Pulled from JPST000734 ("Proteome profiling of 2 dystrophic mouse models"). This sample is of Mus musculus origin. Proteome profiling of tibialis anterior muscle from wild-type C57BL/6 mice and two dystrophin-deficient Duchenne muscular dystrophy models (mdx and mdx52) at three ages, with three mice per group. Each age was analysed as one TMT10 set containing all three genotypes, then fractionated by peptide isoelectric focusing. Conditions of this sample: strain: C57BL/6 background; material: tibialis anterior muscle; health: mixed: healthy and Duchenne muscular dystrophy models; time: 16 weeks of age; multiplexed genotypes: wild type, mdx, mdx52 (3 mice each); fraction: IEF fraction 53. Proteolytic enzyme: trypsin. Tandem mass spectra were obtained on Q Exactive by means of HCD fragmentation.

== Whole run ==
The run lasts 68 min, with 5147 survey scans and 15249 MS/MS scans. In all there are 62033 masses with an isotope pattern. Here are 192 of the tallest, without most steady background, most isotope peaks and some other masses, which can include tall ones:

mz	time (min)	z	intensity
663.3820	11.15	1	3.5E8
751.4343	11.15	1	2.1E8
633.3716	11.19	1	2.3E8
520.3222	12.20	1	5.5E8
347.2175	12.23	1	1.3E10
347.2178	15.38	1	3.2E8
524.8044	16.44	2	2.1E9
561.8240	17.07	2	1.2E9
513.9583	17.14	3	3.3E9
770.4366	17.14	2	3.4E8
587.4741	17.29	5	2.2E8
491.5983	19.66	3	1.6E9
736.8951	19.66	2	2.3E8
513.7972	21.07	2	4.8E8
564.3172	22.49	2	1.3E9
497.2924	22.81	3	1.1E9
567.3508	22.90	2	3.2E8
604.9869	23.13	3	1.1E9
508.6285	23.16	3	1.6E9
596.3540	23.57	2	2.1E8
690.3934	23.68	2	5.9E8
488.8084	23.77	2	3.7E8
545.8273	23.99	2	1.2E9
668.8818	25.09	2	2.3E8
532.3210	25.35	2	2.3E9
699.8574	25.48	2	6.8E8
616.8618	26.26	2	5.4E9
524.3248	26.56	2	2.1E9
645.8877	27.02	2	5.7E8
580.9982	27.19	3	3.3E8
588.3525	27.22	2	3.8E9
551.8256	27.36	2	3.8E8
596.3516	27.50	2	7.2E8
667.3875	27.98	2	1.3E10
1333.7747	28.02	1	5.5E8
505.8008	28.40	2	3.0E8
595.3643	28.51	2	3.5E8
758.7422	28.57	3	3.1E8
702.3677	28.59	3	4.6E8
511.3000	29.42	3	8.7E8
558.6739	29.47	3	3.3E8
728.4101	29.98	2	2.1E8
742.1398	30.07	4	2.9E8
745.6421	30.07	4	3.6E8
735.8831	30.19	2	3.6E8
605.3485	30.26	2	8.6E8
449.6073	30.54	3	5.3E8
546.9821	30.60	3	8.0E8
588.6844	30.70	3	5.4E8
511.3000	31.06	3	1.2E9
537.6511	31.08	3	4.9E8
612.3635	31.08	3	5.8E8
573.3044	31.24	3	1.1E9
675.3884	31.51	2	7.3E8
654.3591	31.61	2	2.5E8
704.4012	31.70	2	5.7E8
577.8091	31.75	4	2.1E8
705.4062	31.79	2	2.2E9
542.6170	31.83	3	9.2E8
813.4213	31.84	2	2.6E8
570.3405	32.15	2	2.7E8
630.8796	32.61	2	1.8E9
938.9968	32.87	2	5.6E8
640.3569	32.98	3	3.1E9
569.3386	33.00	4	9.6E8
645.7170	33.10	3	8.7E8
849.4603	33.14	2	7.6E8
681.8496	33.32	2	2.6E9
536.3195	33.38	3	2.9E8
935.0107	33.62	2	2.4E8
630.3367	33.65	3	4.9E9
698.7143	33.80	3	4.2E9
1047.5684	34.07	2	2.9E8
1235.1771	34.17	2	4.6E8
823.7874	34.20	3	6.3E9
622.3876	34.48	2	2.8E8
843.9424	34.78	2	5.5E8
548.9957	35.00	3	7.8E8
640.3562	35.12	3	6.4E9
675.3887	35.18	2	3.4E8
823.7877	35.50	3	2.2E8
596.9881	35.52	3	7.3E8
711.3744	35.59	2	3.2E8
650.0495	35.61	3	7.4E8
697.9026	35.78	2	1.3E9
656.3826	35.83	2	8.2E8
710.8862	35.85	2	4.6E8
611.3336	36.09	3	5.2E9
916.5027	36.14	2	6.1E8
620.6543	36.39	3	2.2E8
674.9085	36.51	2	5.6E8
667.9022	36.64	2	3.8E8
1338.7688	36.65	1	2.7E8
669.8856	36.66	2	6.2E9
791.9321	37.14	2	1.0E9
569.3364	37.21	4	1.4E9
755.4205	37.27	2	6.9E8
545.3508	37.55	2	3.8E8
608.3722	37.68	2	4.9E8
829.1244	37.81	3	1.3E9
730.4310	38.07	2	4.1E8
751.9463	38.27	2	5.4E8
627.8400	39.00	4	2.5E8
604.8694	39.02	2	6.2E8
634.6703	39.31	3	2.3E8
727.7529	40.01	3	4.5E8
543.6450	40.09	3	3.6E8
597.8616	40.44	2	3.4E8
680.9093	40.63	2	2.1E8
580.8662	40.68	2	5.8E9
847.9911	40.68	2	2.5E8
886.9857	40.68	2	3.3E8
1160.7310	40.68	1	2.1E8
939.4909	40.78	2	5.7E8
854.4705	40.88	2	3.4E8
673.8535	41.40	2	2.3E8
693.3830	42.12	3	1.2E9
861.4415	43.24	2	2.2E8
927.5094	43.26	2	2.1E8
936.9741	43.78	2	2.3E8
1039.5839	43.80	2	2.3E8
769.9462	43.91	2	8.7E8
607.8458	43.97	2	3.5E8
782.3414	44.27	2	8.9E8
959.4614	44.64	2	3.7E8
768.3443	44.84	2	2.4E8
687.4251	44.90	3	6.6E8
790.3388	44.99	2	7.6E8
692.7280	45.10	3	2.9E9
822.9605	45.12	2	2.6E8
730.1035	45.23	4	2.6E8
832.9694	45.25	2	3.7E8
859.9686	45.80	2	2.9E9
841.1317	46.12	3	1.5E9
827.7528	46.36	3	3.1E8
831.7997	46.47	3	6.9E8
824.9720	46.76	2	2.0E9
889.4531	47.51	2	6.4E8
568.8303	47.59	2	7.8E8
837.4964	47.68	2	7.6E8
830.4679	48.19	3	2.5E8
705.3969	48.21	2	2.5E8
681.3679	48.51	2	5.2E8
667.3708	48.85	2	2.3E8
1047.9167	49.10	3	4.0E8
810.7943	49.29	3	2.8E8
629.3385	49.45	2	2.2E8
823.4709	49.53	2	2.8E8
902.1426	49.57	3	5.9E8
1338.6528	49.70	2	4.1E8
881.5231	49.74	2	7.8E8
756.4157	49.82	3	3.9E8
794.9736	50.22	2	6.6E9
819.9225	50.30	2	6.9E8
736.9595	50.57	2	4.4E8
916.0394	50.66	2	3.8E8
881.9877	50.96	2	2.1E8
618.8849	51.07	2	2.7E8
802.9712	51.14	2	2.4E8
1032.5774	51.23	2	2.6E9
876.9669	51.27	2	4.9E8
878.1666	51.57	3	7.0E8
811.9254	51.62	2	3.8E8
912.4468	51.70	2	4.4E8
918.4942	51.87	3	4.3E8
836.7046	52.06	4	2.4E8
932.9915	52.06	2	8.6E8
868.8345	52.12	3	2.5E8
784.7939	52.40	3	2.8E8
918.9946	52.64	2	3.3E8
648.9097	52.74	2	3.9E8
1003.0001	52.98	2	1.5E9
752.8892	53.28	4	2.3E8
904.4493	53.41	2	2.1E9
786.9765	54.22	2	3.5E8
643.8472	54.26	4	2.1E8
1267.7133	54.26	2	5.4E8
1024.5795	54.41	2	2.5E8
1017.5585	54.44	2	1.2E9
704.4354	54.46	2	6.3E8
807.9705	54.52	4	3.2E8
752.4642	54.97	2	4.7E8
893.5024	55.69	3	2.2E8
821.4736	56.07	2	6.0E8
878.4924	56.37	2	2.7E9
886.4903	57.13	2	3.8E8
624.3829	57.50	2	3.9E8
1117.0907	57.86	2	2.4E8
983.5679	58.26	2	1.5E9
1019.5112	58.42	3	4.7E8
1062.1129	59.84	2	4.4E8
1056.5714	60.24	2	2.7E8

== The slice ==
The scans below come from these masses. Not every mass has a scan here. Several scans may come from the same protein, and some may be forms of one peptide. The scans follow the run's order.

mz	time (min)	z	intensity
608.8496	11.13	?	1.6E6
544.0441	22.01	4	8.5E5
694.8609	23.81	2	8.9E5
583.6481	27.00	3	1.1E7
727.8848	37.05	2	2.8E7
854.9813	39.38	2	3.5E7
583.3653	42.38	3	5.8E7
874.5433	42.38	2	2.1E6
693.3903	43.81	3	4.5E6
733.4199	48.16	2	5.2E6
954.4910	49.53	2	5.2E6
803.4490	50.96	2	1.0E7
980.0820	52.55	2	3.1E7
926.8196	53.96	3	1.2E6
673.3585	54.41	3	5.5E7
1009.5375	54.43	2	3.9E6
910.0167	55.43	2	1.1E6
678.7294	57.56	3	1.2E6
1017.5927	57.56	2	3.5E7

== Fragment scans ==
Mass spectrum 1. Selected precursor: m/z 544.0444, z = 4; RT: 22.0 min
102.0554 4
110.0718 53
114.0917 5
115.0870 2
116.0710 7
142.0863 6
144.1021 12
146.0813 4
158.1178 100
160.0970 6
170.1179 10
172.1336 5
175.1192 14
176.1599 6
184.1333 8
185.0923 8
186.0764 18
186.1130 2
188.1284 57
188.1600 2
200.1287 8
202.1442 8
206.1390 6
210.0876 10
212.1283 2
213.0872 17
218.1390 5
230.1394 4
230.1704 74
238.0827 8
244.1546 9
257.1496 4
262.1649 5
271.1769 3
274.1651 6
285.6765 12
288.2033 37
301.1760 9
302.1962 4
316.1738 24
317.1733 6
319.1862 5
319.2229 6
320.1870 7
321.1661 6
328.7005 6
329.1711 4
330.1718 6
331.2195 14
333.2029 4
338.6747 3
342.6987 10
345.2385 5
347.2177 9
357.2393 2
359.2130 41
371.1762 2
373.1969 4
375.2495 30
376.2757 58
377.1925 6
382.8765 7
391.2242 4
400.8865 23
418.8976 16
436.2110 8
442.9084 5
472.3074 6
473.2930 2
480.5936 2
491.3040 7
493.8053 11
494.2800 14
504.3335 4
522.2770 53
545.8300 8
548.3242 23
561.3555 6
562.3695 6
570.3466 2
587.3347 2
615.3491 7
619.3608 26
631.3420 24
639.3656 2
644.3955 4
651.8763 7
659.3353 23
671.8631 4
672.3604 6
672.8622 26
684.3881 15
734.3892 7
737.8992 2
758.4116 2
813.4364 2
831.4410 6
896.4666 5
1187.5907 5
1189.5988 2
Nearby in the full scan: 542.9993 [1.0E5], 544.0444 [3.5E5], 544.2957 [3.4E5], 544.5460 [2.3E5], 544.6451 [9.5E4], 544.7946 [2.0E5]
Likeliest peptide: [+229.1629]-EYHPDK[+229.1629]NPN[+0.9840]AGDK[+229.1629]
Confidence: confident, 99%
Protein: DnaJ homolog subfamily A member 2 (Dnaja2, Q9QYJ0)
Explained peaks: y1 at 376.2757, y2 at 491.3040, y3 at 548.3242, y4 at 619.3608, y5 at 734.3892, y6 at 831.4410, y8 2+ at 651.8763, b1 at 359.2130, b2 at 522.2770, b3 at 659.3353, b3 2+ at 330.1718, b5 2+ at 436.2110, b7 2+ at 671.8631, b8 3+ at 480.5936, y2-H2O at 473.2930, y4-H2O 2+ at 301.1760, y6-H2O at 813.4364, b3-H2O 2+ at 321.1661, a1 at 331.2195, a2 at 494.2800, a3 at 631.3420, PDK[+229.1629] internal at 570.3466, DK[+229.1629]N internal at 587.3347, PDK[+229.1629]N internal at 684.3881, PDK[+229.1629]NPN[+0.9840] internal at 896.4666, imm. E at 102.0554, imm. H at 110.0718, tag ion at 230.1704, b7 2+ 13C at 672.3604

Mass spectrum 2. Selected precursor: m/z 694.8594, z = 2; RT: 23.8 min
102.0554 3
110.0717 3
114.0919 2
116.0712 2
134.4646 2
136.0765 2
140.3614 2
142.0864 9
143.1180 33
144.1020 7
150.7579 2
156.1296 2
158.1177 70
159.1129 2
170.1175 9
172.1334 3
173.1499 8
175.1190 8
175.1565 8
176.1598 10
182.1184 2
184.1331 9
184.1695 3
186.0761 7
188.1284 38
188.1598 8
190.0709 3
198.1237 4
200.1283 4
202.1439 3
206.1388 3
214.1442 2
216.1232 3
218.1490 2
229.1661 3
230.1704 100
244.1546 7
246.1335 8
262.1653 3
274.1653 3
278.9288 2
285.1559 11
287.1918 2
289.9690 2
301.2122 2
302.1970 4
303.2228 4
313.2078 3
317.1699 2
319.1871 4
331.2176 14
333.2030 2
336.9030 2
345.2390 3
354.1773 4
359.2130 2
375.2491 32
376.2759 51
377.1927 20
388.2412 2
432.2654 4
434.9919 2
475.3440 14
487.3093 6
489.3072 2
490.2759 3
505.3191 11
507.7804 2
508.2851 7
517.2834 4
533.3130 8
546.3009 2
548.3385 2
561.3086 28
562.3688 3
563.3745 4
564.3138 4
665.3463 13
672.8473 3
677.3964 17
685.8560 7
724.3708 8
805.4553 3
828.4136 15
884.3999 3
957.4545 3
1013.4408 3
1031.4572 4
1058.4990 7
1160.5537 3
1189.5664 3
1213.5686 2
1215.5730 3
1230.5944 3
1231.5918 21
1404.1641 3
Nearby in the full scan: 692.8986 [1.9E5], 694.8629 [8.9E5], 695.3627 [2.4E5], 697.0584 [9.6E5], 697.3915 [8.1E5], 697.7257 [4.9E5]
Likeliest peptide: [+229.1629]-TTEYC[+57.0215]EK[+229.1629]
Confidence: confident, 99%
Protein: Biorientation of chromosomes in cell division protein 1-like 1 (Bod1l, E9Q6J5)
Explained peaks: y1 at 376.2759, y2 at 505.3191, y3 at 665.3463, y4 at 828.4136, y5 at 957.4545, y6 at 1058.4990, b1 at 331.2176, b2 at 432.2654, b3 at 561.3086, b4 at 724.3708, b5 at 884.3999, b6 at 1013.4408, y2-H2O at 487.3093, a1 at 303.2228, a3 at 533.3130, parent-H2O 2+ at 685.8560, imm. E at 102.0554, imm. Y at 136.0765, tag ion at 230.1704

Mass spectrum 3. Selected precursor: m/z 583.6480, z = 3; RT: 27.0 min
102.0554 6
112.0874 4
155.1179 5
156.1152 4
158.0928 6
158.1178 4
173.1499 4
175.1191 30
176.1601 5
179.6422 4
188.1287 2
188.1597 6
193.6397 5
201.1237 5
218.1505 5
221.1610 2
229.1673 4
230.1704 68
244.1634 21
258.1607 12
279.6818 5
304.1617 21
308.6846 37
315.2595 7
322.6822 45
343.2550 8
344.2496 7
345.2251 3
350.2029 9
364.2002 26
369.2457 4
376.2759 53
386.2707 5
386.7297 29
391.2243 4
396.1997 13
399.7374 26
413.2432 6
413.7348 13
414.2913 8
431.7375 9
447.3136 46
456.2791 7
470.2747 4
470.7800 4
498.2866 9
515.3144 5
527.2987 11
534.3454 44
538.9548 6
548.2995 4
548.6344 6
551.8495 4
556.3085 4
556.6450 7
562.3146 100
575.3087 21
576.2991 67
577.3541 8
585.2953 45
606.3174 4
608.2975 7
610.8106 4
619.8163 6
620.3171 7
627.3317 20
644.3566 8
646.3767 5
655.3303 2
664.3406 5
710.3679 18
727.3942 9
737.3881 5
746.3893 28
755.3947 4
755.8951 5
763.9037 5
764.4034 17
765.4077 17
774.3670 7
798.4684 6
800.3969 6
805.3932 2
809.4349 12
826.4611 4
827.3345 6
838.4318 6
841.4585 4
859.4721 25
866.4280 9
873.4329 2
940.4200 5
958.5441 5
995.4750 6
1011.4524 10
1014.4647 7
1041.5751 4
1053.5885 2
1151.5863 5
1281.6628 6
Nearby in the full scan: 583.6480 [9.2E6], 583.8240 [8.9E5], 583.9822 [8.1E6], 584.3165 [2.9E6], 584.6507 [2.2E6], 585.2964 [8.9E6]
Likeliest peptide: [+229.1629]-REEM[+15.9949]VLD[-18.0106]DSAK[+229.1629]
Confidence: tentative, 45%
Runners-up: [+229.1629]-REEM[+15.9949]VLDD[-18.0106]SAK[+229.1629], tentative, 45%
The peaks do not settle the modification site.
Protein: Sarcoplasmic/endoplasmic reticulum calcium ATPase 1 (Atp2a1, Q8R429)
Explained peaks (first sequence): y1 at 376.2759, y2 at 447.3136, y3 at 534.3454, y5 at 746.3893, y6 at 859.4721, y7 at 958.5441, b1 at 386.2707, b1 2+ at 193.6397, b2 at 515.3144, b2 2+ at 258.1607, b3 at 644.3566, b3 2+ at 322.6822, b4 2+ at 396.1997, b8 2+ at 608.2975, y6-H2O at 841.4585, y8-CH4SO at 1041.5751, b2-NH3 at 498.2866, b3-NH3 at 627.3317, b4-CH4SO at 727.3942, b4-NH3 at 774.3670, b5-CH4SO at 826.4611, b5-NH3 at 873.4329, b8-CH4SO at 1151.5863, parent-CH4SO 3+ at 562.3146, imm. E at 102.0554, imm. R-NH3 at 112.0874, tag ion at 230.1704

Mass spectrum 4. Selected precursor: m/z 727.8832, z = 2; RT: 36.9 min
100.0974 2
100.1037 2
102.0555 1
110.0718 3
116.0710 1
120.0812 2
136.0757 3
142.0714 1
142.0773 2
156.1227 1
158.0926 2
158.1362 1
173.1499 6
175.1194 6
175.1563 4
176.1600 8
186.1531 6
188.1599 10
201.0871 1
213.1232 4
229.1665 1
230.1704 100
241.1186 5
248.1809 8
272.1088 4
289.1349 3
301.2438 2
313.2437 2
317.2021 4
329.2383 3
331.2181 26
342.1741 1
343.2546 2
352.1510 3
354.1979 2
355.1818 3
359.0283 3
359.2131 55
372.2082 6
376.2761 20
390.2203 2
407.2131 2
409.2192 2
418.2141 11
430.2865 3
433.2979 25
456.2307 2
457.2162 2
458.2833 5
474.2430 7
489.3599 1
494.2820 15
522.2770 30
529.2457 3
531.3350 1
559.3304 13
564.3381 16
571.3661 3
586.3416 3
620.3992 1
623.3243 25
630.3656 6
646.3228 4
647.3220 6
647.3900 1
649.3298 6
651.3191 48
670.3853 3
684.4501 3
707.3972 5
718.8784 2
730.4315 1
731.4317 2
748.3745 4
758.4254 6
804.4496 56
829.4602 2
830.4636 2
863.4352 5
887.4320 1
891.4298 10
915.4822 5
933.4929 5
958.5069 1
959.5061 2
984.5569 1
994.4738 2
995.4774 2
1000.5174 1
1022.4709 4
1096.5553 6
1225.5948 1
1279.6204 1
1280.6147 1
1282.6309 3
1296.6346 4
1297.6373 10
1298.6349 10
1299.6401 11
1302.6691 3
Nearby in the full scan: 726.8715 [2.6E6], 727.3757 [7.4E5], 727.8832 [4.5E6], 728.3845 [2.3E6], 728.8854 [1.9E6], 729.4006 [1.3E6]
Likeliest peptide: [+229.1629]-EYEPE[+14.0157]MGK[+229.1629]
Confidence: fairly confident, 90%
Protein: Sarcoplasmic/endoplasmic reticulum calcium ATPase 1 (Atp2a1, Q8R429) (or a close relative)
Explained peaks: y1 at 376.2761, y2 at 433.2979, y3 at 564.3381, y4 at 707.3972, y4 2+ at 354.1979, y5 at 804.4496, y6 at 933.4929, y7 at 1096.5553, b1 at 359.2131, b2 at 522.2770, b3 at 651.3191, b4 at 748.3745, b5 at 891.4298, b6 at 1022.4709, y6-H2O at 915.4822, a1 at 331.2181, a2 at 494.2820, a3 at 623.3243, a5 at 863.4352, a6 at 994.4738, parent-H2O 2+ at 718.8784, PE[+14.0157]-CO internal at 213.1232, PE[+14.0157] internal at 241.1186, imm. E at 102.0555, imm. Y at 136.0757, tag ion at 230.1704, a6 13C at 995.4774

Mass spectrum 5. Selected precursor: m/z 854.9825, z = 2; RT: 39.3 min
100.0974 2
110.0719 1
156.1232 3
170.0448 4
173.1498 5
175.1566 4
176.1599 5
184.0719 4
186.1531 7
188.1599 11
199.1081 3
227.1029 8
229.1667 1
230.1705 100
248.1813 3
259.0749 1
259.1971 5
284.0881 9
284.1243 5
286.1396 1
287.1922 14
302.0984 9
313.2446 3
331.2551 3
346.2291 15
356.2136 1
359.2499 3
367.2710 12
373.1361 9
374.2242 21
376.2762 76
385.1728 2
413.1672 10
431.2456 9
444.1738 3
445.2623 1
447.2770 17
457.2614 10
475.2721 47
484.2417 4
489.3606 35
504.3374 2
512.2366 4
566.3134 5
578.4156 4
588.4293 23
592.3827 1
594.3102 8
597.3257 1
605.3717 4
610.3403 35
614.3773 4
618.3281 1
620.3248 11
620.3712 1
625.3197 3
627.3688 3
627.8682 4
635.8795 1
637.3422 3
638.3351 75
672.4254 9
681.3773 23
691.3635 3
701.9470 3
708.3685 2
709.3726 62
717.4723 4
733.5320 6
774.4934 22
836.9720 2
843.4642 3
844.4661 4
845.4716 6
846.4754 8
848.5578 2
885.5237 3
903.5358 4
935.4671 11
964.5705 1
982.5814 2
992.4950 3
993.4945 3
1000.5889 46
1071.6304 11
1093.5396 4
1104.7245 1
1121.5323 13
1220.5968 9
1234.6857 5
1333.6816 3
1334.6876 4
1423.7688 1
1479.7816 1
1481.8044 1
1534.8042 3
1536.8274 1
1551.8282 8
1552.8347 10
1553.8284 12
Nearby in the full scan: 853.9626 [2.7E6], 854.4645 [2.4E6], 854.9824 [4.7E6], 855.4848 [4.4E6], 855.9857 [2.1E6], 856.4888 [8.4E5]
Likeliest peptide: [+229.1629]-GSTYAPEGEVLK[+229.1629]
Confidence: confident, 99%
Protein: Sarcoplasmic/endoplasmic reticulum calcium ATPase 1 (Atp2a1, Q8R429)
Explained peaks: y1 at 376.2762, y2 at 489.3606, y3 at 588.4293, y4 at 717.4723, y5 at 774.4934, y6 at 903.5358, y7 at 1000.5889, y8 at 1071.6304, y9 at 1234.6857, b1 at 287.1922, b2 at 374.2242, b3 at 475.2721, b4 at 638.3351, b5 at 709.3726, b7 at 935.4671, b8 at 992.4950, b9 at 1121.5323, b10 at 1220.5968, b11 at 1333.6816, y1-NH3 at 359.2499, y6-H2O at 885.5237, y7-H2O at 982.5814, b2-H2O at 356.2136, b3-H2O at 457.2614, b4-H2O at 620.3248, b5-H2O at 691.3635, a1 at 259.1971, a2 at 346.2291, a3 at 447.2770, a4 at 610.3403, a5 at 681.3773, a9 at 1093.5396, parent-NH3 2+ at 846.4754, PE-CO internal at 199.1081, PE internal at 227.1029, PEG internal at 284.1243, GEV internal at 286.1396, PEGE internal at 413.1672, PEGEV internal at 512.2366, PEGEVL internal at 625.3197, tag ion at 230.1705, b8 13C at 993.4945, b11 13C at 1334.6876

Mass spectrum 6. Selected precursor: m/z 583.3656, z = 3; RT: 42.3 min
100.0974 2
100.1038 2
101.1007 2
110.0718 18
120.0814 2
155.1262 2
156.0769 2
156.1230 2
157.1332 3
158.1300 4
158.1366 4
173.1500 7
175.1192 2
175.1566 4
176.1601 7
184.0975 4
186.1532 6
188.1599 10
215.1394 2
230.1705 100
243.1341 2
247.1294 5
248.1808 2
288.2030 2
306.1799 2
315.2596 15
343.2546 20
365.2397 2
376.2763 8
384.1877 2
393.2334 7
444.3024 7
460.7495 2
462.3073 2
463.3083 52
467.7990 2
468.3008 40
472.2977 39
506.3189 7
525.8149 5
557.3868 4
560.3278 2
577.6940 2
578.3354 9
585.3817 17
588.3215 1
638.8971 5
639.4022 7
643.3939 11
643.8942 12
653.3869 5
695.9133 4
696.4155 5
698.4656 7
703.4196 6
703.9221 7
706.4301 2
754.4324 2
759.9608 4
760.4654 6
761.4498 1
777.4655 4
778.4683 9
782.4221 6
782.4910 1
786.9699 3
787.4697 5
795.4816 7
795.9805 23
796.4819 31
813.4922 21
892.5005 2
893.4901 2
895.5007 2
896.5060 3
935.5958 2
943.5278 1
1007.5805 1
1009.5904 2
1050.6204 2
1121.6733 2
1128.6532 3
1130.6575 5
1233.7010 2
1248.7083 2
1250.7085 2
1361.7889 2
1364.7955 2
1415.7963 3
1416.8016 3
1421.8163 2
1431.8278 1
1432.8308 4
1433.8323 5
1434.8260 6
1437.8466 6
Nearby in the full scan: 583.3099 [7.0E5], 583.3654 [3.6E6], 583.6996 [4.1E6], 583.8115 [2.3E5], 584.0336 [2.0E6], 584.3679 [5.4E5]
Likeliest peptide: [+229.1629]-LEIIDK[+229.1629]DSK[+229.1629]
Confidence: confident, 99%
Protein: Mitochondrial disaggregase (Clpb, Q60649)
Explained peaks: y1 at 376.2763, y2 at 463.3083, y3 at 578.3354, y4 at 935.5958, y4 2+ at 468.3008, y5 at 1050.6204, y5 2+ at 525.8149, y7 2+ at 638.8971, y8 2+ at 703.4196, b1 at 343.2546, b2 at 472.2977, b3 at 585.3817, b4 at 698.4656, b5 at 813.4922, b7 2+ at 643.3939, y3-H2O at 560.3278, b5-H2O at 795.4816, a1 at 315.2596, a2 at 444.3024, a3 at 557.3868, parent-NH3 3+ at 577.6940, EI-CO internal at 215.1394, EI internal at 243.1341, DK[+229.1629]D internal at 588.3215, tag ion at 230.1705, y7 2+ 13C at 639.4022, b7 2+ 13C at 643.8942, y8 2+ 13C at 703.9221

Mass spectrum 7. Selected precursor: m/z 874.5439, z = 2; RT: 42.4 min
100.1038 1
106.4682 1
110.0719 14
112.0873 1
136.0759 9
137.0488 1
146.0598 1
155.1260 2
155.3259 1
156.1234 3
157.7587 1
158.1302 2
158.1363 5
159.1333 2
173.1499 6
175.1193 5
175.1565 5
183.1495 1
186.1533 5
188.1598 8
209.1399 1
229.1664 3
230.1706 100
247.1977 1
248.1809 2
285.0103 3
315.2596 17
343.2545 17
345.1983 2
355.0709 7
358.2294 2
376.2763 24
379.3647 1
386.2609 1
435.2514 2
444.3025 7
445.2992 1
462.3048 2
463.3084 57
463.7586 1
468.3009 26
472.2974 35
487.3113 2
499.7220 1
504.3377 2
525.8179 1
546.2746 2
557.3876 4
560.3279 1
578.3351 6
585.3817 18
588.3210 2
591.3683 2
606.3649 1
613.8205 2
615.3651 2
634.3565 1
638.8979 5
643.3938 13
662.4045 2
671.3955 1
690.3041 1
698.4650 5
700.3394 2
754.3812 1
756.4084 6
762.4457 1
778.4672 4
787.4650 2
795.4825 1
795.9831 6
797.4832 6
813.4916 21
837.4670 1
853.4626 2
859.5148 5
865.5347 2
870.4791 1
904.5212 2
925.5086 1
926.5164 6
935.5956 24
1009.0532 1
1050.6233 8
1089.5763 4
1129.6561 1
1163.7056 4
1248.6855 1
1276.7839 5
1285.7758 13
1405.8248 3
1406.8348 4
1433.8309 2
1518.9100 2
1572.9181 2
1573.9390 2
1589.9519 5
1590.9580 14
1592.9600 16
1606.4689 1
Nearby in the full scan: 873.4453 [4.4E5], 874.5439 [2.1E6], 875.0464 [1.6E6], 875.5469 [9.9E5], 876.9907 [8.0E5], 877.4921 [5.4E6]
Same neutral mass as scan 6, at another charge and at about the same time. The peaks in common include that scan's y1, y2, y3, y4, y4 2+, y5, y5 2+ and y7 2+.
Likeliest peptide: [+229.1629]-LEIIDK[+229.1629]DSK[+229.1629]
Confidence: confident, 99%
Protein: Mitochondrial disaggregase (Clpb, Q60649)
Explained peaks: y1 at 376.2763, y2 at 463.3084, y3 at 578.3351, y4 at 935.5956, y4 2+ at 468.3009, y5 at 1050.6233, y5 2+ at 525.8179, y6 at 1163.7056, y7 at 1276.7839, y7 2+ at 638.8979, y8 at 1405.8248, b1 at 343.2545, b2 at 472.2974, b3 at 585.3817, b4 at 698.4650, b5 at 813.4916, b7 at 1285.7758, b7 2+ at 643.3938, y2-H2O at 445.2992, y3-H2O at 560.3279, b5-H2O at 795.4825, a1 at 315.2596, a2 at 444.3025, a3 at 557.3876, parent-H2O 2+ at 865.5347, DK[+229.1629]D internal at 588.3210, tag ion at 230.1706, y8 13C at 1406.8348

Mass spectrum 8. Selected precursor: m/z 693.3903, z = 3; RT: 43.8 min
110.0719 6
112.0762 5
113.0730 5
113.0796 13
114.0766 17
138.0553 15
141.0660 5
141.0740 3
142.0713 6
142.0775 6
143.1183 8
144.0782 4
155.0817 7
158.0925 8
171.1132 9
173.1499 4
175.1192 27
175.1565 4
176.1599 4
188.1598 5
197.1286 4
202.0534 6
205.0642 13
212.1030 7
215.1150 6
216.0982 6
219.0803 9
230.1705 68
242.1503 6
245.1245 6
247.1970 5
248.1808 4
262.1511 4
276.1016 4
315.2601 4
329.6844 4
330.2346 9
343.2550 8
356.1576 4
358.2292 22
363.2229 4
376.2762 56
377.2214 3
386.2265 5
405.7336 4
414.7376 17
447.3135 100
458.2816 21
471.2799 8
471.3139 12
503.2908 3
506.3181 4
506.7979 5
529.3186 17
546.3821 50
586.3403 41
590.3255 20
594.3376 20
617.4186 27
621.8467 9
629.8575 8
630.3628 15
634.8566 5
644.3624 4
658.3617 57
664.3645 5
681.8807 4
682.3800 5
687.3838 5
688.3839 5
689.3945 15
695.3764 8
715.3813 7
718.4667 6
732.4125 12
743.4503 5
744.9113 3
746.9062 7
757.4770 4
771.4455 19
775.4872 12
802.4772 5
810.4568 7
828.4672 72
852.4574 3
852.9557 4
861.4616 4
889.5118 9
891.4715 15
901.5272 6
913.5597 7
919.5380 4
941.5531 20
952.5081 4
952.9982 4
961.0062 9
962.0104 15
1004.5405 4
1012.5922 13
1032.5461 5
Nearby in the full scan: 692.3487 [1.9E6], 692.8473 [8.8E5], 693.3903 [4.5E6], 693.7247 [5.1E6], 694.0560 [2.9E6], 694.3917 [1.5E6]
Likeliest peptide: [+229.1629]-K[+100.0160]AEIGIAM[+15.9949]GSGTAVAK[+229.1629]
Confidence: fairly confident, 90%
Protein: Sarcoplasmic/endoplasmic reticulum calcium ATPase 1 (Atp2a1, Q8R429) (or a close relative)
Explained peaks: y1 at 376.2762, y2 at 447.3135, y3 at 546.3821, y4 at 617.4186, y5 at 718.4667, y6 at 775.4872, y8 at 919.5380, b1 at 458.2816, b2 at 529.3186, b3 at 658.3617, b3 2+ at 329.6844, b4 at 771.4455, b4 2+ at 386.2265, b5 at 828.4672, b5 2+ at 414.7376, b6 at 941.5531, b6 2+ at 471.2799, b7 at 1012.5922, b7 2+ at 506.7979, y6-H2O at 757.4770, y8-H2O at 901.5272, b4-H2O 2+ at 377.2214, b5-H2O at 810.4568, b5-H2O 2+ at 405.7336, a3 at 630.3628, a4 at 743.4503, a6 at 913.5597, parent-H2O 3+ at 687.3838, IG-CO internal at 143.1183, IG internal at 171.1132, M[+15.9949]G internal at 205.0642, AM[+15.9949] internal at 219.0803, GIA internal at 242.1503, AM[+15.9949]G internal at 276.1016, tag ion at 230.1705

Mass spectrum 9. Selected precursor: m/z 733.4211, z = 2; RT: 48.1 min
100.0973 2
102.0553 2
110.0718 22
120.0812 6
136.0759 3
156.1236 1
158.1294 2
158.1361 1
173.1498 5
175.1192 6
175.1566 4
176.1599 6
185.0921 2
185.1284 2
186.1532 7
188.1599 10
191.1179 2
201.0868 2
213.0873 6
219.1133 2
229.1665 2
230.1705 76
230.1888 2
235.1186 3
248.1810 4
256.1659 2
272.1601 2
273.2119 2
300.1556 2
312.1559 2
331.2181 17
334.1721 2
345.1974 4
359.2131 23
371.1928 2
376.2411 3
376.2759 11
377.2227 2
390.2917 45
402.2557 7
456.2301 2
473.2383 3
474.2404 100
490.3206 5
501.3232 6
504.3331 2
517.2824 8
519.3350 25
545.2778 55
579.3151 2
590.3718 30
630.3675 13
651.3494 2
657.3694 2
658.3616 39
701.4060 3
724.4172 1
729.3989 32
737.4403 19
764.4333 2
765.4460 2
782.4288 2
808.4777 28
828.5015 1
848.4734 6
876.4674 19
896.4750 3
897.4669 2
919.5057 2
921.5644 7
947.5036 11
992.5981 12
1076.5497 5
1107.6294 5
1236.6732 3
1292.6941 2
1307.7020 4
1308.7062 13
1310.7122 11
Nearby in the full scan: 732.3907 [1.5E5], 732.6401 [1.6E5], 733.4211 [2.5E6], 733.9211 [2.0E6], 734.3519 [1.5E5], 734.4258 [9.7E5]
Likeliest peptide: [+229.1629]-EDAIAFAE[+14.0157]K[+229.1629]
Confidence: fairly confident, 90%
Protein: NADH dehydrogenase [ubiquinone] iron-sulfur protein 4, mitochondrial (Ndufs4, Q9CXZ1)
Explained peaks: y1 at 376.2759, y2 at 519.3350, y3 at 590.3718, y4 at 737.4403, y5 at 808.4777, y6 at 921.5644, y7 at 992.5981, y8 at 1107.6294, b1 at 359.2131, b2 at 474.2404, b3 at 545.2778, b4 at 658.3616, b5 at 729.3989, b6 at 876.4674, b7 at 947.5036, y2-H2O at 501.3232, b2-H2O at 456.2301, a1 at 331.2181, a3 at 517.2824, a4 at 630.3675, a5 at 701.4060, a6 at 848.4734, a7 at 919.5057, parent-H2O 2+ at 724.4172, AI internal at 185.1284, AF-CO internal at 191.1179, AF internal at 219.1133, AIA internal at 256.1659, DAI internal at 300.1556, DAIA internal at 371.1928, imm. E at 102.0553, imm. F at 120.0812, tag ion at 230.1705

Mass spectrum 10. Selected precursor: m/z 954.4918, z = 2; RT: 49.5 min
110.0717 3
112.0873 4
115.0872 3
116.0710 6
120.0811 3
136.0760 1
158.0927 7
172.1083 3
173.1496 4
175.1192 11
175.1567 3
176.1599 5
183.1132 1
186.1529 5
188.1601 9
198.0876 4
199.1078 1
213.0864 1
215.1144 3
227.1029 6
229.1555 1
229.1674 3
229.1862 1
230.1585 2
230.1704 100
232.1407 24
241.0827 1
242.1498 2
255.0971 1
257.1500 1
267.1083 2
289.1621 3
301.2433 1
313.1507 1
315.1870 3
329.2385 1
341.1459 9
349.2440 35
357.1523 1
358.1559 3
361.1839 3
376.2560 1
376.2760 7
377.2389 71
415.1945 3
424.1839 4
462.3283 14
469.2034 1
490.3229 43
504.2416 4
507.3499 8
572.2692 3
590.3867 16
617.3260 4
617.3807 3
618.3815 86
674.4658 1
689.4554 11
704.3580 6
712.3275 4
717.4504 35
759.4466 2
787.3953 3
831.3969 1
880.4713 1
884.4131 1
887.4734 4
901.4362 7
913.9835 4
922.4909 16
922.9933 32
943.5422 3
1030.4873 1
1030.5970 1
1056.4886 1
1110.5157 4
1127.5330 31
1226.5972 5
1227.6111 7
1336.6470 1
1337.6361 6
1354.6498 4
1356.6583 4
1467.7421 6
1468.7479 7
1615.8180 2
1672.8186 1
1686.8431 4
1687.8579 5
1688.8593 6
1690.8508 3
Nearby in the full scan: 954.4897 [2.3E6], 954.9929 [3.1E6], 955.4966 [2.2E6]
Likeliest peptide: [+229.1629]-FIQVPENM[+15.9949]SIE[+14.0157]EGR
Confidence: fairly confident, 85%
Protein: Myotilin (Myot, Q9JIF9)
Explained peaks: y1 at 175.1192, y2 at 232.1407, y3 at 361.1839, y4 at 504.2416, y5 at 617.3260, y6 at 704.3580, b1 at 377.2389, b2 at 490.3229, b3 at 618.3815, b4 at 717.4504, b6 at 943.5422, y1-NH3 at 158.0927, y2-NH3 at 215.1144, y7-CH4SO at 787.3953, y8-CH4SO at 901.4362, y9-CH4SO at 1030.4873, y10-CH4SO at 1127.5330, y11-CH4SO at 1226.5972, y13-CH4SO at 1467.7421, a1 at 349.2440, a2 at 462.3283, a3 at 590.3867, a4 at 689.4554, parent-CH4SO 2+ at 922.4909, PE-CO internal at 199.1078, PE internal at 227.1029, IE[+14.0157]-CO internal at 229.1555, IQ internal at 242.1498, IE[+14.0157] internal at 257.1500, PEN internal at 341.1459, imm. R-NH3 at 112.0873, imm. F at 120.0811, tag ion at 230.1704, parent-CH4SO 2+ 13C at 922.9933, y11-CH4SO 13C at 1227.6111, y13-CH4SO 13C at 1468.7479

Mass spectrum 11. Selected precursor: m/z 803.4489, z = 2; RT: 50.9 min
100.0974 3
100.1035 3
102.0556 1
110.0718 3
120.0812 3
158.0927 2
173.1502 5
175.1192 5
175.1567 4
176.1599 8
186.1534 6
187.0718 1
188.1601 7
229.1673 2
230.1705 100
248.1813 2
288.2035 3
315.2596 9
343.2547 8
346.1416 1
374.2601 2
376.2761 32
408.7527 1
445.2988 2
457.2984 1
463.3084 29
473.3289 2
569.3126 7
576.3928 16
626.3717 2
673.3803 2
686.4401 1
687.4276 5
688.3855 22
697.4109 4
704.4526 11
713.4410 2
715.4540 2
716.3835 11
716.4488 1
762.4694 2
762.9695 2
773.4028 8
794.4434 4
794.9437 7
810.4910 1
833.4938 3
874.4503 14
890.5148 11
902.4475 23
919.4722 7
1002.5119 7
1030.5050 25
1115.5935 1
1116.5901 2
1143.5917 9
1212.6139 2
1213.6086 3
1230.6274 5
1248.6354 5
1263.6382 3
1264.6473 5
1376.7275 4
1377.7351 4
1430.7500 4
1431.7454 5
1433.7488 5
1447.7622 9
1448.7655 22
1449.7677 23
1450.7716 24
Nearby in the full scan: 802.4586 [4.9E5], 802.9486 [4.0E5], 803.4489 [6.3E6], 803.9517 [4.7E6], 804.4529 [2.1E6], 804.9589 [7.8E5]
Likeliest peptide: [+229.1629]-LD[-18.0106]EFGEQLSK[+229.1629]
Confidence: leaning, 80%
Runners-up: [+229.1629]-LDE[-18.0106]FGEQLSK[+229.1629], doubtful, 10%
The peaks do not settle the modification site.
Protein: Sarcoplasmic/endoplasmic reticulum calcium ATPase 1 (Atp2a1, Q8R429) (or a close relative)
Explained peaks (first sequence): y1 at 376.2761, y2 at 463.3084, y3 at 576.3928, y4 at 704.4526, y5 at 833.4938, y6 at 890.5148, y9 at 1263.6382, b1 at 343.2547, b3 at 569.3126, b4 at 716.3835, b5 at 773.4028, b6 at 902.4475, b7 at 1030.5050, b8 at 1143.5917, b9 at 1230.6274, y2-H2O at 445.2988, y4-H2O at 686.4401, y4-NH3 at 687.4276, b9-H2O at 1212.6139, a1 at 315.2596, a4 at 688.3855, a6 at 874.4503, a7 at 1002.5119, a8 at 1115.5935, parent-H2O 2+ at 794.4434, GE internal at 187.0718, imm. E at 102.0556, imm. F at 120.0812, tag ion at 230.1705, parent-H2O 2+ 13C at 794.9437, b9-H2O 13C at 1213.6086, y9 13C at 1264.6473

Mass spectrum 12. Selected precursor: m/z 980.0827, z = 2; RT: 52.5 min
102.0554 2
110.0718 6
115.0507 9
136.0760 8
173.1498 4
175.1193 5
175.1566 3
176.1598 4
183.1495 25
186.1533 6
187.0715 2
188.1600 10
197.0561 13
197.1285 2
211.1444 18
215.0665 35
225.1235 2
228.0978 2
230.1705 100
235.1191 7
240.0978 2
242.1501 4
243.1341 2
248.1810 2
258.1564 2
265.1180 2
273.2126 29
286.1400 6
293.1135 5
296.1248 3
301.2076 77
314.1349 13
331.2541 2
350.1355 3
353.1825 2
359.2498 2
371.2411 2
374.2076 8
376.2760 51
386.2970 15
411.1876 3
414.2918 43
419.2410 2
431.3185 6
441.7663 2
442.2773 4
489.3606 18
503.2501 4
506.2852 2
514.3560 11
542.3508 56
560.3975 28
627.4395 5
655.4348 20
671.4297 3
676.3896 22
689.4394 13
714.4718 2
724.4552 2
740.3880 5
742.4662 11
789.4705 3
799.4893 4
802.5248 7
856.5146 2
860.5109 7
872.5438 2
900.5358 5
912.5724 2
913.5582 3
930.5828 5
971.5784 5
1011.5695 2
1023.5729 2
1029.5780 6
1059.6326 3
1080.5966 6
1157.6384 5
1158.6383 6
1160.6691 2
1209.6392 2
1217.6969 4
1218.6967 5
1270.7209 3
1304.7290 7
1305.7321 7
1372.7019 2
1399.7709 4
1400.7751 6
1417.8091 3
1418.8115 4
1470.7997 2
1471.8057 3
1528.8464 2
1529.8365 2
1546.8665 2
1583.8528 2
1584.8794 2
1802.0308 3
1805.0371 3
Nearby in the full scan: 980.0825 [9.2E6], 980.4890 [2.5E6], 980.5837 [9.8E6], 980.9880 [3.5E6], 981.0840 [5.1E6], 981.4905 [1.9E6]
Likeliest peptide: [+229.1629]-AIQLSGTEQLEALK[+229.1629]
Confidence: confident, 99%
Protein: COP9 signalosome complex subunit 4 (Cops4, O88544)
Explained peaks: y1 at 376.2760, y2 at 489.3606, y3 at 560.3975, y4 at 689.4394, y5 at 802.5248, y6 at 930.5828, y7 at 1059.6326, y8 at 1160.6691, y9 at 1217.6969, y10 at 1304.7290, y11 at 1417.8091, b1 at 301.2076, b2 at 414.2918, b3 at 542.3508, b4 at 655.4348, b5 at 742.4662, b6 at 799.4893, b7 at 900.5358, b8 at 1029.5780, b9 at 1157.6384, b10 at 1270.7209, b11 at 1399.7709, b12 at 1470.7997, y1-NH3 at 359.2498, y4-H2O at 671.4297, y6-H2O at 912.5724, y6-NH3 at 913.5582, y11-NH3 at 1400.7751, y12-NH3 at 1528.8464, b5-H2O at 724.4552, b8-H2O at 1011.5695, a1 at 273.2126, a2 at 386.2970, a3 at 514.3560, a4 at 627.4395, a5 at 714.4718, a7 at 872.5438, LE-H2O internal at 225.1235, IQ internal at 242.1501, LE internal at 243.1341, imm. E at 102.0554, tag ion at 230.1705, b9 13C at 1158.6383, y9 13C at 1218.6967, y10 13C at 1305.7321, y11 13C at 1418.8115, b12 13C at 1471.8057

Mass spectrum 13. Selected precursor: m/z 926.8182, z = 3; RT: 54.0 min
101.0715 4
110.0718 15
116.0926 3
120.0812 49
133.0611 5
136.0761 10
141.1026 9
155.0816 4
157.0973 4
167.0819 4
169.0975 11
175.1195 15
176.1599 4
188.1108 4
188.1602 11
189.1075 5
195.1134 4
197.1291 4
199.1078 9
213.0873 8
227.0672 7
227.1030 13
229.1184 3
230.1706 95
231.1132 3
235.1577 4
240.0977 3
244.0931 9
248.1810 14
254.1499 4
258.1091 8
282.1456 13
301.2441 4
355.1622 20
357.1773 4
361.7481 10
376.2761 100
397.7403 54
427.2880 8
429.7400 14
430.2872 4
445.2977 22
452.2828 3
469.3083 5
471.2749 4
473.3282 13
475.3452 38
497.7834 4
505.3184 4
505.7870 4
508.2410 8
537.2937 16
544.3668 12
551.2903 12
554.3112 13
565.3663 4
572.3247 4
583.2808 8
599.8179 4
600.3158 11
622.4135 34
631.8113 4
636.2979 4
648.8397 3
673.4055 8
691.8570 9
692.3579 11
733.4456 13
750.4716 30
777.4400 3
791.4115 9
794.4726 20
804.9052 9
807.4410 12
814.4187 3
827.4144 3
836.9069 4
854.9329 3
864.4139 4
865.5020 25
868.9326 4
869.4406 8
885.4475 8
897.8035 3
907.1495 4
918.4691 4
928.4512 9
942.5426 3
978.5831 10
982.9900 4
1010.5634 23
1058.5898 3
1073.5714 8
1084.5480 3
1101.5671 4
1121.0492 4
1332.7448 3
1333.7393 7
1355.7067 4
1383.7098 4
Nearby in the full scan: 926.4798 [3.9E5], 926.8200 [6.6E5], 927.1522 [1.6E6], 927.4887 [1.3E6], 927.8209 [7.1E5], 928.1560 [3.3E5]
Likeliest peptide: [+229.1629]-M[+15.9949]RIPDFC[+57.0215]PPSPEQIDQFVK[+229.1629]
Confidence: confident, 99%
Protein: Dual specificity protein phosphatase 23 (Dusp23, Q6NT99)
Explained peaks: y1 at 376.2761, y2 at 475.3452, y3 at 622.4135, y4 at 750.4716, y5 at 865.5020, y6 at 978.5831, y9 at 1332.7448, y12 2+ at 807.4410, b5 2+ at 429.7400, b8 2+ at 631.8113, b12 2+ at 836.9069, y4-NH3 at 733.4456, b2-CH4SO at 469.3083, b5-CH4SO at 794.4726, b7-CH4SO at 1101.5671, PPS internal at 282.1456, PEQ internal at 355.1622, QID internal at 357.1773, PPSPE internal at 508.2410, PPSPEQ internal at 636.2979, imm. Q at 101.0715, imm. F at 120.0812, tag ion at 230.1706

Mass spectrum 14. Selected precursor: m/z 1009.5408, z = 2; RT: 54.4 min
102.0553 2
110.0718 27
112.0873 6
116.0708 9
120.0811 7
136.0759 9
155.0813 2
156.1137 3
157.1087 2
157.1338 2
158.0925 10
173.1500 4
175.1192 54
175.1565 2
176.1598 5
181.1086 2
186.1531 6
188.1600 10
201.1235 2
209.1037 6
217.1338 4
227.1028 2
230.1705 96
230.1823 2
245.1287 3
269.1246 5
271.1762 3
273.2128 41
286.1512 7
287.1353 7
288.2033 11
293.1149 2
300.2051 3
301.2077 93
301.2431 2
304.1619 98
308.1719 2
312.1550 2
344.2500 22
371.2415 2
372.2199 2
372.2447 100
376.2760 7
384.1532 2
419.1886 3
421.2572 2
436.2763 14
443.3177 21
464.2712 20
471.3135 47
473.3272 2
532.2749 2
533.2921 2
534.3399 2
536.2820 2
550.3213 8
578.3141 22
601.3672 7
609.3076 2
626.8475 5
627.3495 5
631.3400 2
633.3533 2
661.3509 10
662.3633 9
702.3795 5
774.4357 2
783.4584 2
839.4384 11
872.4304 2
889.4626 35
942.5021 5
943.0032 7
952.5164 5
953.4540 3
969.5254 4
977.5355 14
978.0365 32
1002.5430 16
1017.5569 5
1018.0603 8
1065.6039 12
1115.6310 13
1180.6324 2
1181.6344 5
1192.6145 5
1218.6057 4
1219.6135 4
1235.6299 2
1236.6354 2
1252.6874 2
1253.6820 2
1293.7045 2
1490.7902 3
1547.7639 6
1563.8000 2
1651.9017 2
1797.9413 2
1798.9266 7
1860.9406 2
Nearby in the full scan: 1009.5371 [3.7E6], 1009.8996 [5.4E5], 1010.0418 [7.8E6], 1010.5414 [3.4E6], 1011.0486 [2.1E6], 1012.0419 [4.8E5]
Likeliest peptide: [+229.1629]-AYNM[+15.9949]LDIIHAVIDER
Confidence: fairly confident, 90%
Protein: Propionyl-CoA carboxylase beta chain, mitochondrial (Pccb, Q99MN9)
Explained peaks: y1 at 175.1192, y2 at 304.1619, y3 at 419.1886, y4 at 532.2749, y5 at 631.3400, y6 at 702.3795, y7 at 839.4384, y8 at 952.5164, y9 at 1065.6039, y10 at 1180.6324, b1 at 301.2077, b2 at 464.2712, b3 at 578.3141, b6 at 953.4540, y1-H2O at 157.1087, y1-NH3 at 158.0925, y2-H2O at 286.1512, y2-NH3 at 287.1353, y13-CH4SO at 1490.7902, b4-CH4SO at 661.3509, b5-CH4SO at 774.4357, b6-CH4SO at 889.4626, b7-CH4SO at 1002.5430, b8-CH4SO at 1115.6310, b9-CH4SO at 1252.6874, a1 at 273.2128, a2 at 436.2763, a3 at 550.3213, parent-CH4SO 2+ at 977.5355, HA-CO internal at 181.1086, HA internal at 209.1037, HAV internal at 308.1719, IHAV internal at 421.2572, imm. E at 102.0553, imm. H at 110.0718, imm. R-NH3 at 112.0873, imm. Y at 136.0759, tag ion at 230.1705, parent-CH4SO 2+ 13C at 978.0365, b9-CH4SO 13C at 1253.6820

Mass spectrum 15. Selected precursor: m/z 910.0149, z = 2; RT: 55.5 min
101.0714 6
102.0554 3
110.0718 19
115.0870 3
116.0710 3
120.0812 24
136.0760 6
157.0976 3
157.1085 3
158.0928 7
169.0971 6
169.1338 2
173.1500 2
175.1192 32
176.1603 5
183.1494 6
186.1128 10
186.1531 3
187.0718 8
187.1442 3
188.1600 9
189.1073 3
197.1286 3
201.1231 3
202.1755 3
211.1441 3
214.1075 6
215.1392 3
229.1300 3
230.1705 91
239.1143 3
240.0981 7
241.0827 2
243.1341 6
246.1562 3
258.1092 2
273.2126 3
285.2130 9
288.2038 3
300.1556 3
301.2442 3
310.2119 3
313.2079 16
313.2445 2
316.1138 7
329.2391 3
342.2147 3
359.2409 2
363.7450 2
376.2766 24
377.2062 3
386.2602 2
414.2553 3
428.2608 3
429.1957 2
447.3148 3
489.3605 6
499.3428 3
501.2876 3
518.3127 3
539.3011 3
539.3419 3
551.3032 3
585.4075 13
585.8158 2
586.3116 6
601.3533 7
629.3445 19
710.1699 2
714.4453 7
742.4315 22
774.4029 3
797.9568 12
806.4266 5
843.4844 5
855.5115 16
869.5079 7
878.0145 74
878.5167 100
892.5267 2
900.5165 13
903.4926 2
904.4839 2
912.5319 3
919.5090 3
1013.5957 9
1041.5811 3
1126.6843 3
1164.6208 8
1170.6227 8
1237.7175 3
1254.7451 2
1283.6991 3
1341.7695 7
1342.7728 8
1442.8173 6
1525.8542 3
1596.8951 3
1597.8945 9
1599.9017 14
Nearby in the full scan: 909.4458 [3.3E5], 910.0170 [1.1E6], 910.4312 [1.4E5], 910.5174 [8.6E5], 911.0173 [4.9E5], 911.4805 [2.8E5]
Likeliest peptide: [+229.1629]-M[+15.9949]TSQLLGEELLLAR
Confidence: confident, 99%
Protein: Protein FAM131A (Fam131a, Q8BWU3)
Explained peaks: y1 at 175.1192, y2 at 246.1562, y3 at 359.2409, y5 at 585.4075, y6 at 714.4453, y7 at 843.4844, y8 at 900.5165, y9 at 1013.5957, y10 at 1126.6843, y11 at 1254.7451, y12 at 1341.7695, y13 at 1442.8173, b1 at 377.2062, b5 at 806.4266, b6 at 919.5090, y1-H2O at 157.1085, y1-NH3 at 158.0928, y2-NH3 at 229.1300, y3-NH3 at 342.2147, y11-NH3 at 1237.7175, b2-CH4SO at 414.2553, b3-CH4SO at 501.2876, b4-CH4SO at 629.3445, b5-CH4SO at 742.4315, b6-CH4SO at 855.5115, b7-CH4SO at 912.5319, b8-CH4SO at 1041.5811, b9-CH4SO at 1170.6227, b10-CH4SO at 1283.6991, parent-CH4SO 2+ at 878.0145, imm. Q at 101.0714, imm. E at 102.0554, tag ion at 230.1705, parent-CH4SO 2+ 13C at 878.5167, y12 13C at 1342.7728

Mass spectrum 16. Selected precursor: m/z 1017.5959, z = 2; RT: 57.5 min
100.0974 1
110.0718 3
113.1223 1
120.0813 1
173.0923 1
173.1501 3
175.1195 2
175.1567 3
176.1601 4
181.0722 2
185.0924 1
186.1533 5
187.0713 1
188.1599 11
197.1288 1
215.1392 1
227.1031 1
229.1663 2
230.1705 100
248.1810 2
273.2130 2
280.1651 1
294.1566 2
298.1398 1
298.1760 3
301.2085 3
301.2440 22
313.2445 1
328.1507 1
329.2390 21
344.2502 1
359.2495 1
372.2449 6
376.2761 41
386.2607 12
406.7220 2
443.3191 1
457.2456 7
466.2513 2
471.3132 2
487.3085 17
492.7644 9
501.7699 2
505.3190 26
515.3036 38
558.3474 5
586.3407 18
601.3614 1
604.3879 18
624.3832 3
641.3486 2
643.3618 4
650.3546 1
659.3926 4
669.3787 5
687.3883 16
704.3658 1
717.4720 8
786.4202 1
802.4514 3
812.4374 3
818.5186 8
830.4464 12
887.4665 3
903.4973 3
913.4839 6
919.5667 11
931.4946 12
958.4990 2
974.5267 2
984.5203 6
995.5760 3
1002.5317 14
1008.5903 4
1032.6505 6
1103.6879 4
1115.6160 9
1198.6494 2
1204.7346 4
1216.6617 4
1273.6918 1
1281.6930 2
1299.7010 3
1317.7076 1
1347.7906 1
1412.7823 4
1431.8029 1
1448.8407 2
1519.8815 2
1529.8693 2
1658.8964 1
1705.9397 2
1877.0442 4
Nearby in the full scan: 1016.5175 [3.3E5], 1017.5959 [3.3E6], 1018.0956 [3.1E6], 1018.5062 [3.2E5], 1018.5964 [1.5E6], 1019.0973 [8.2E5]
Likeliest peptide: [+229.1629]-VGEATE[+14.0157]TALTTLVEK[+229.1629]
Confidence: fairly confident, 90%
Protein: Sarcoplasmic/endoplasmic reticulum calcium ATPase 1 (Atp2a1, Q8R429)
Explained peaks: y1 at 376.2761, y2 at 505.3190, y3 at 604.3879, y4 at 717.4720, y5 at 818.5186, y6 at 919.5667, y7 at 1032.6505, y8 at 1103.6879, y9 at 1204.7346, y10 at 1347.7906, y11 at 1448.8407, y12 at 1519.8815, y14 at 1705.9397, b1 at 329.2390, b2 at 386.2607, b3 at 515.3036, b4 at 586.3407, b5 at 687.3883, b6 at 830.4464, b7 at 931.4946, b8 at 1002.5317, b9 at 1115.6160, b10 at 1216.6617, b11 at 1317.7076, b13 at 1529.8693, b14 at 1658.8964, y1-NH3 at 359.2495, b5-H2O at 669.3787, b6-H2O at 812.4374, b7-H2O at 913.4839, b8-H2O at 984.5203, b10-H2O at 1198.6494, b11-H2O at 1299.7010, b12-H2O at 1412.7823, a1 at 301.2440, a3 at 487.3085, a4 at 558.3474, a5 at 659.3926, a6 at 802.4514, a7 at 903.4973, parent-H2O 2+ at 1008.5903, AT internal at 173.0923, GE internal at 187.0713, LT-H2O internal at 197.1288, LT internal at 215.1392, tag ion at 230.1705

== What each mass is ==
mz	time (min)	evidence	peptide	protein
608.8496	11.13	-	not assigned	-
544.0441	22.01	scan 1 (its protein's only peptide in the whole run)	[+229.1629]-EYHPDK[+229.1629]NPN[+0.9840]AGDK[+229.1629]	Dnaja2 (rests on one peptide)
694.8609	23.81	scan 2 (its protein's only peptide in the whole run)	[+229.1629]-TTEYC[+57.0215]EK[+229.1629]	Bod1l (rests on one peptide)
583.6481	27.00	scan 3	[+229.1629]-REEM[+15.9949]VLD[-18.0106]DSAK[+229.1629] (site uncertain)	Atp2a1
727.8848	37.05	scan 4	[+229.1629]-EYEPE[+14.0157]MGK[+229.1629]	Atp2a1 (or a close relative)
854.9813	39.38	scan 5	[+229.1629]-GSTYAPEGEVLK[+229.1629]	Atp2a1
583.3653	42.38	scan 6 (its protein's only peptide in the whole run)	[+229.1629]-LEIIDK[+229.1629]DSK[+229.1629]	Clpb (rests on one peptide)
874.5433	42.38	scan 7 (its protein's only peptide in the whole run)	[+229.1629]-LEIIDK[+229.1629]DSK[+229.1629]	Clpb (rests on one peptide)
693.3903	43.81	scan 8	[+229.1629]-K[+100.0160]AEIGIAM[+15.9949]GSGTAVAK[+229.1629]	Atp2a1 (or a close relative)
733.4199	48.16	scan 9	[+229.1629]-EDAIAFAE[+14.0157]K[+229.1629]	Ndufs4
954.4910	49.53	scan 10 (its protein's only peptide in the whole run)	[+229.1629]-FIQVPENM[+15.9949]SIE[+14.0157]EGR	Myot (rests on one peptide)
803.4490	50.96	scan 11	[+229.1629]-LD[-18.0106]EFGEQLSK[+229.1629] (site uncertain)	Atp2a1 (or a close relative)
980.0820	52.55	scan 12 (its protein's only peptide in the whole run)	[+229.1629]-AIQLSGTEQLEALK[+229.1629]	Cops4 (rests on one peptide)
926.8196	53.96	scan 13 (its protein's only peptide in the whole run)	[+229.1629]-M[+15.9949]RIPDFC[+57.0215]PPSPEQIDQFVK[+229.1629]	Dusp23 (rests on one peptide)
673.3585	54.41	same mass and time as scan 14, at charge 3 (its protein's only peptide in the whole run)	[+229.1629]-AYNM[+15.9949]LDIIHAVIDER	Pccb (rests on one peptide)
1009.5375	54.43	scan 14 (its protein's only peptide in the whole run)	[+229.1629]-AYNM[+15.9949]LDIIHAVIDER	Pccb (rests on one peptide)
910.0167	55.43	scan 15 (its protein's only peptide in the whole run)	[+229.1629]-M[+15.9949]TSQLLGEELLLAR	Fam131a (rests on one peptide)
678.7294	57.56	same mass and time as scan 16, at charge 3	[+229.1629]-VGEATE[+14.0157]TALTTLVEK[+229.1629]	Atp2a1
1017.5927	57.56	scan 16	[+229.1629]-VGEATE[+14.0157]TALTTLVEK[+229.1629]	Atp2a1

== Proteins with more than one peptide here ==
- Scans 3, 4, 5, 8, 11 and 16: 6 peptides of Sarcoplasmic/endoplasmic reticulum calcium ATPase 1 (Atp2a1, Q8R429). These scans cover residues 121-128, 253-262, 386-397, 437-451, 573-583 and 713-728 of its 994 residues. 3 of the peptides could also come from a close relative.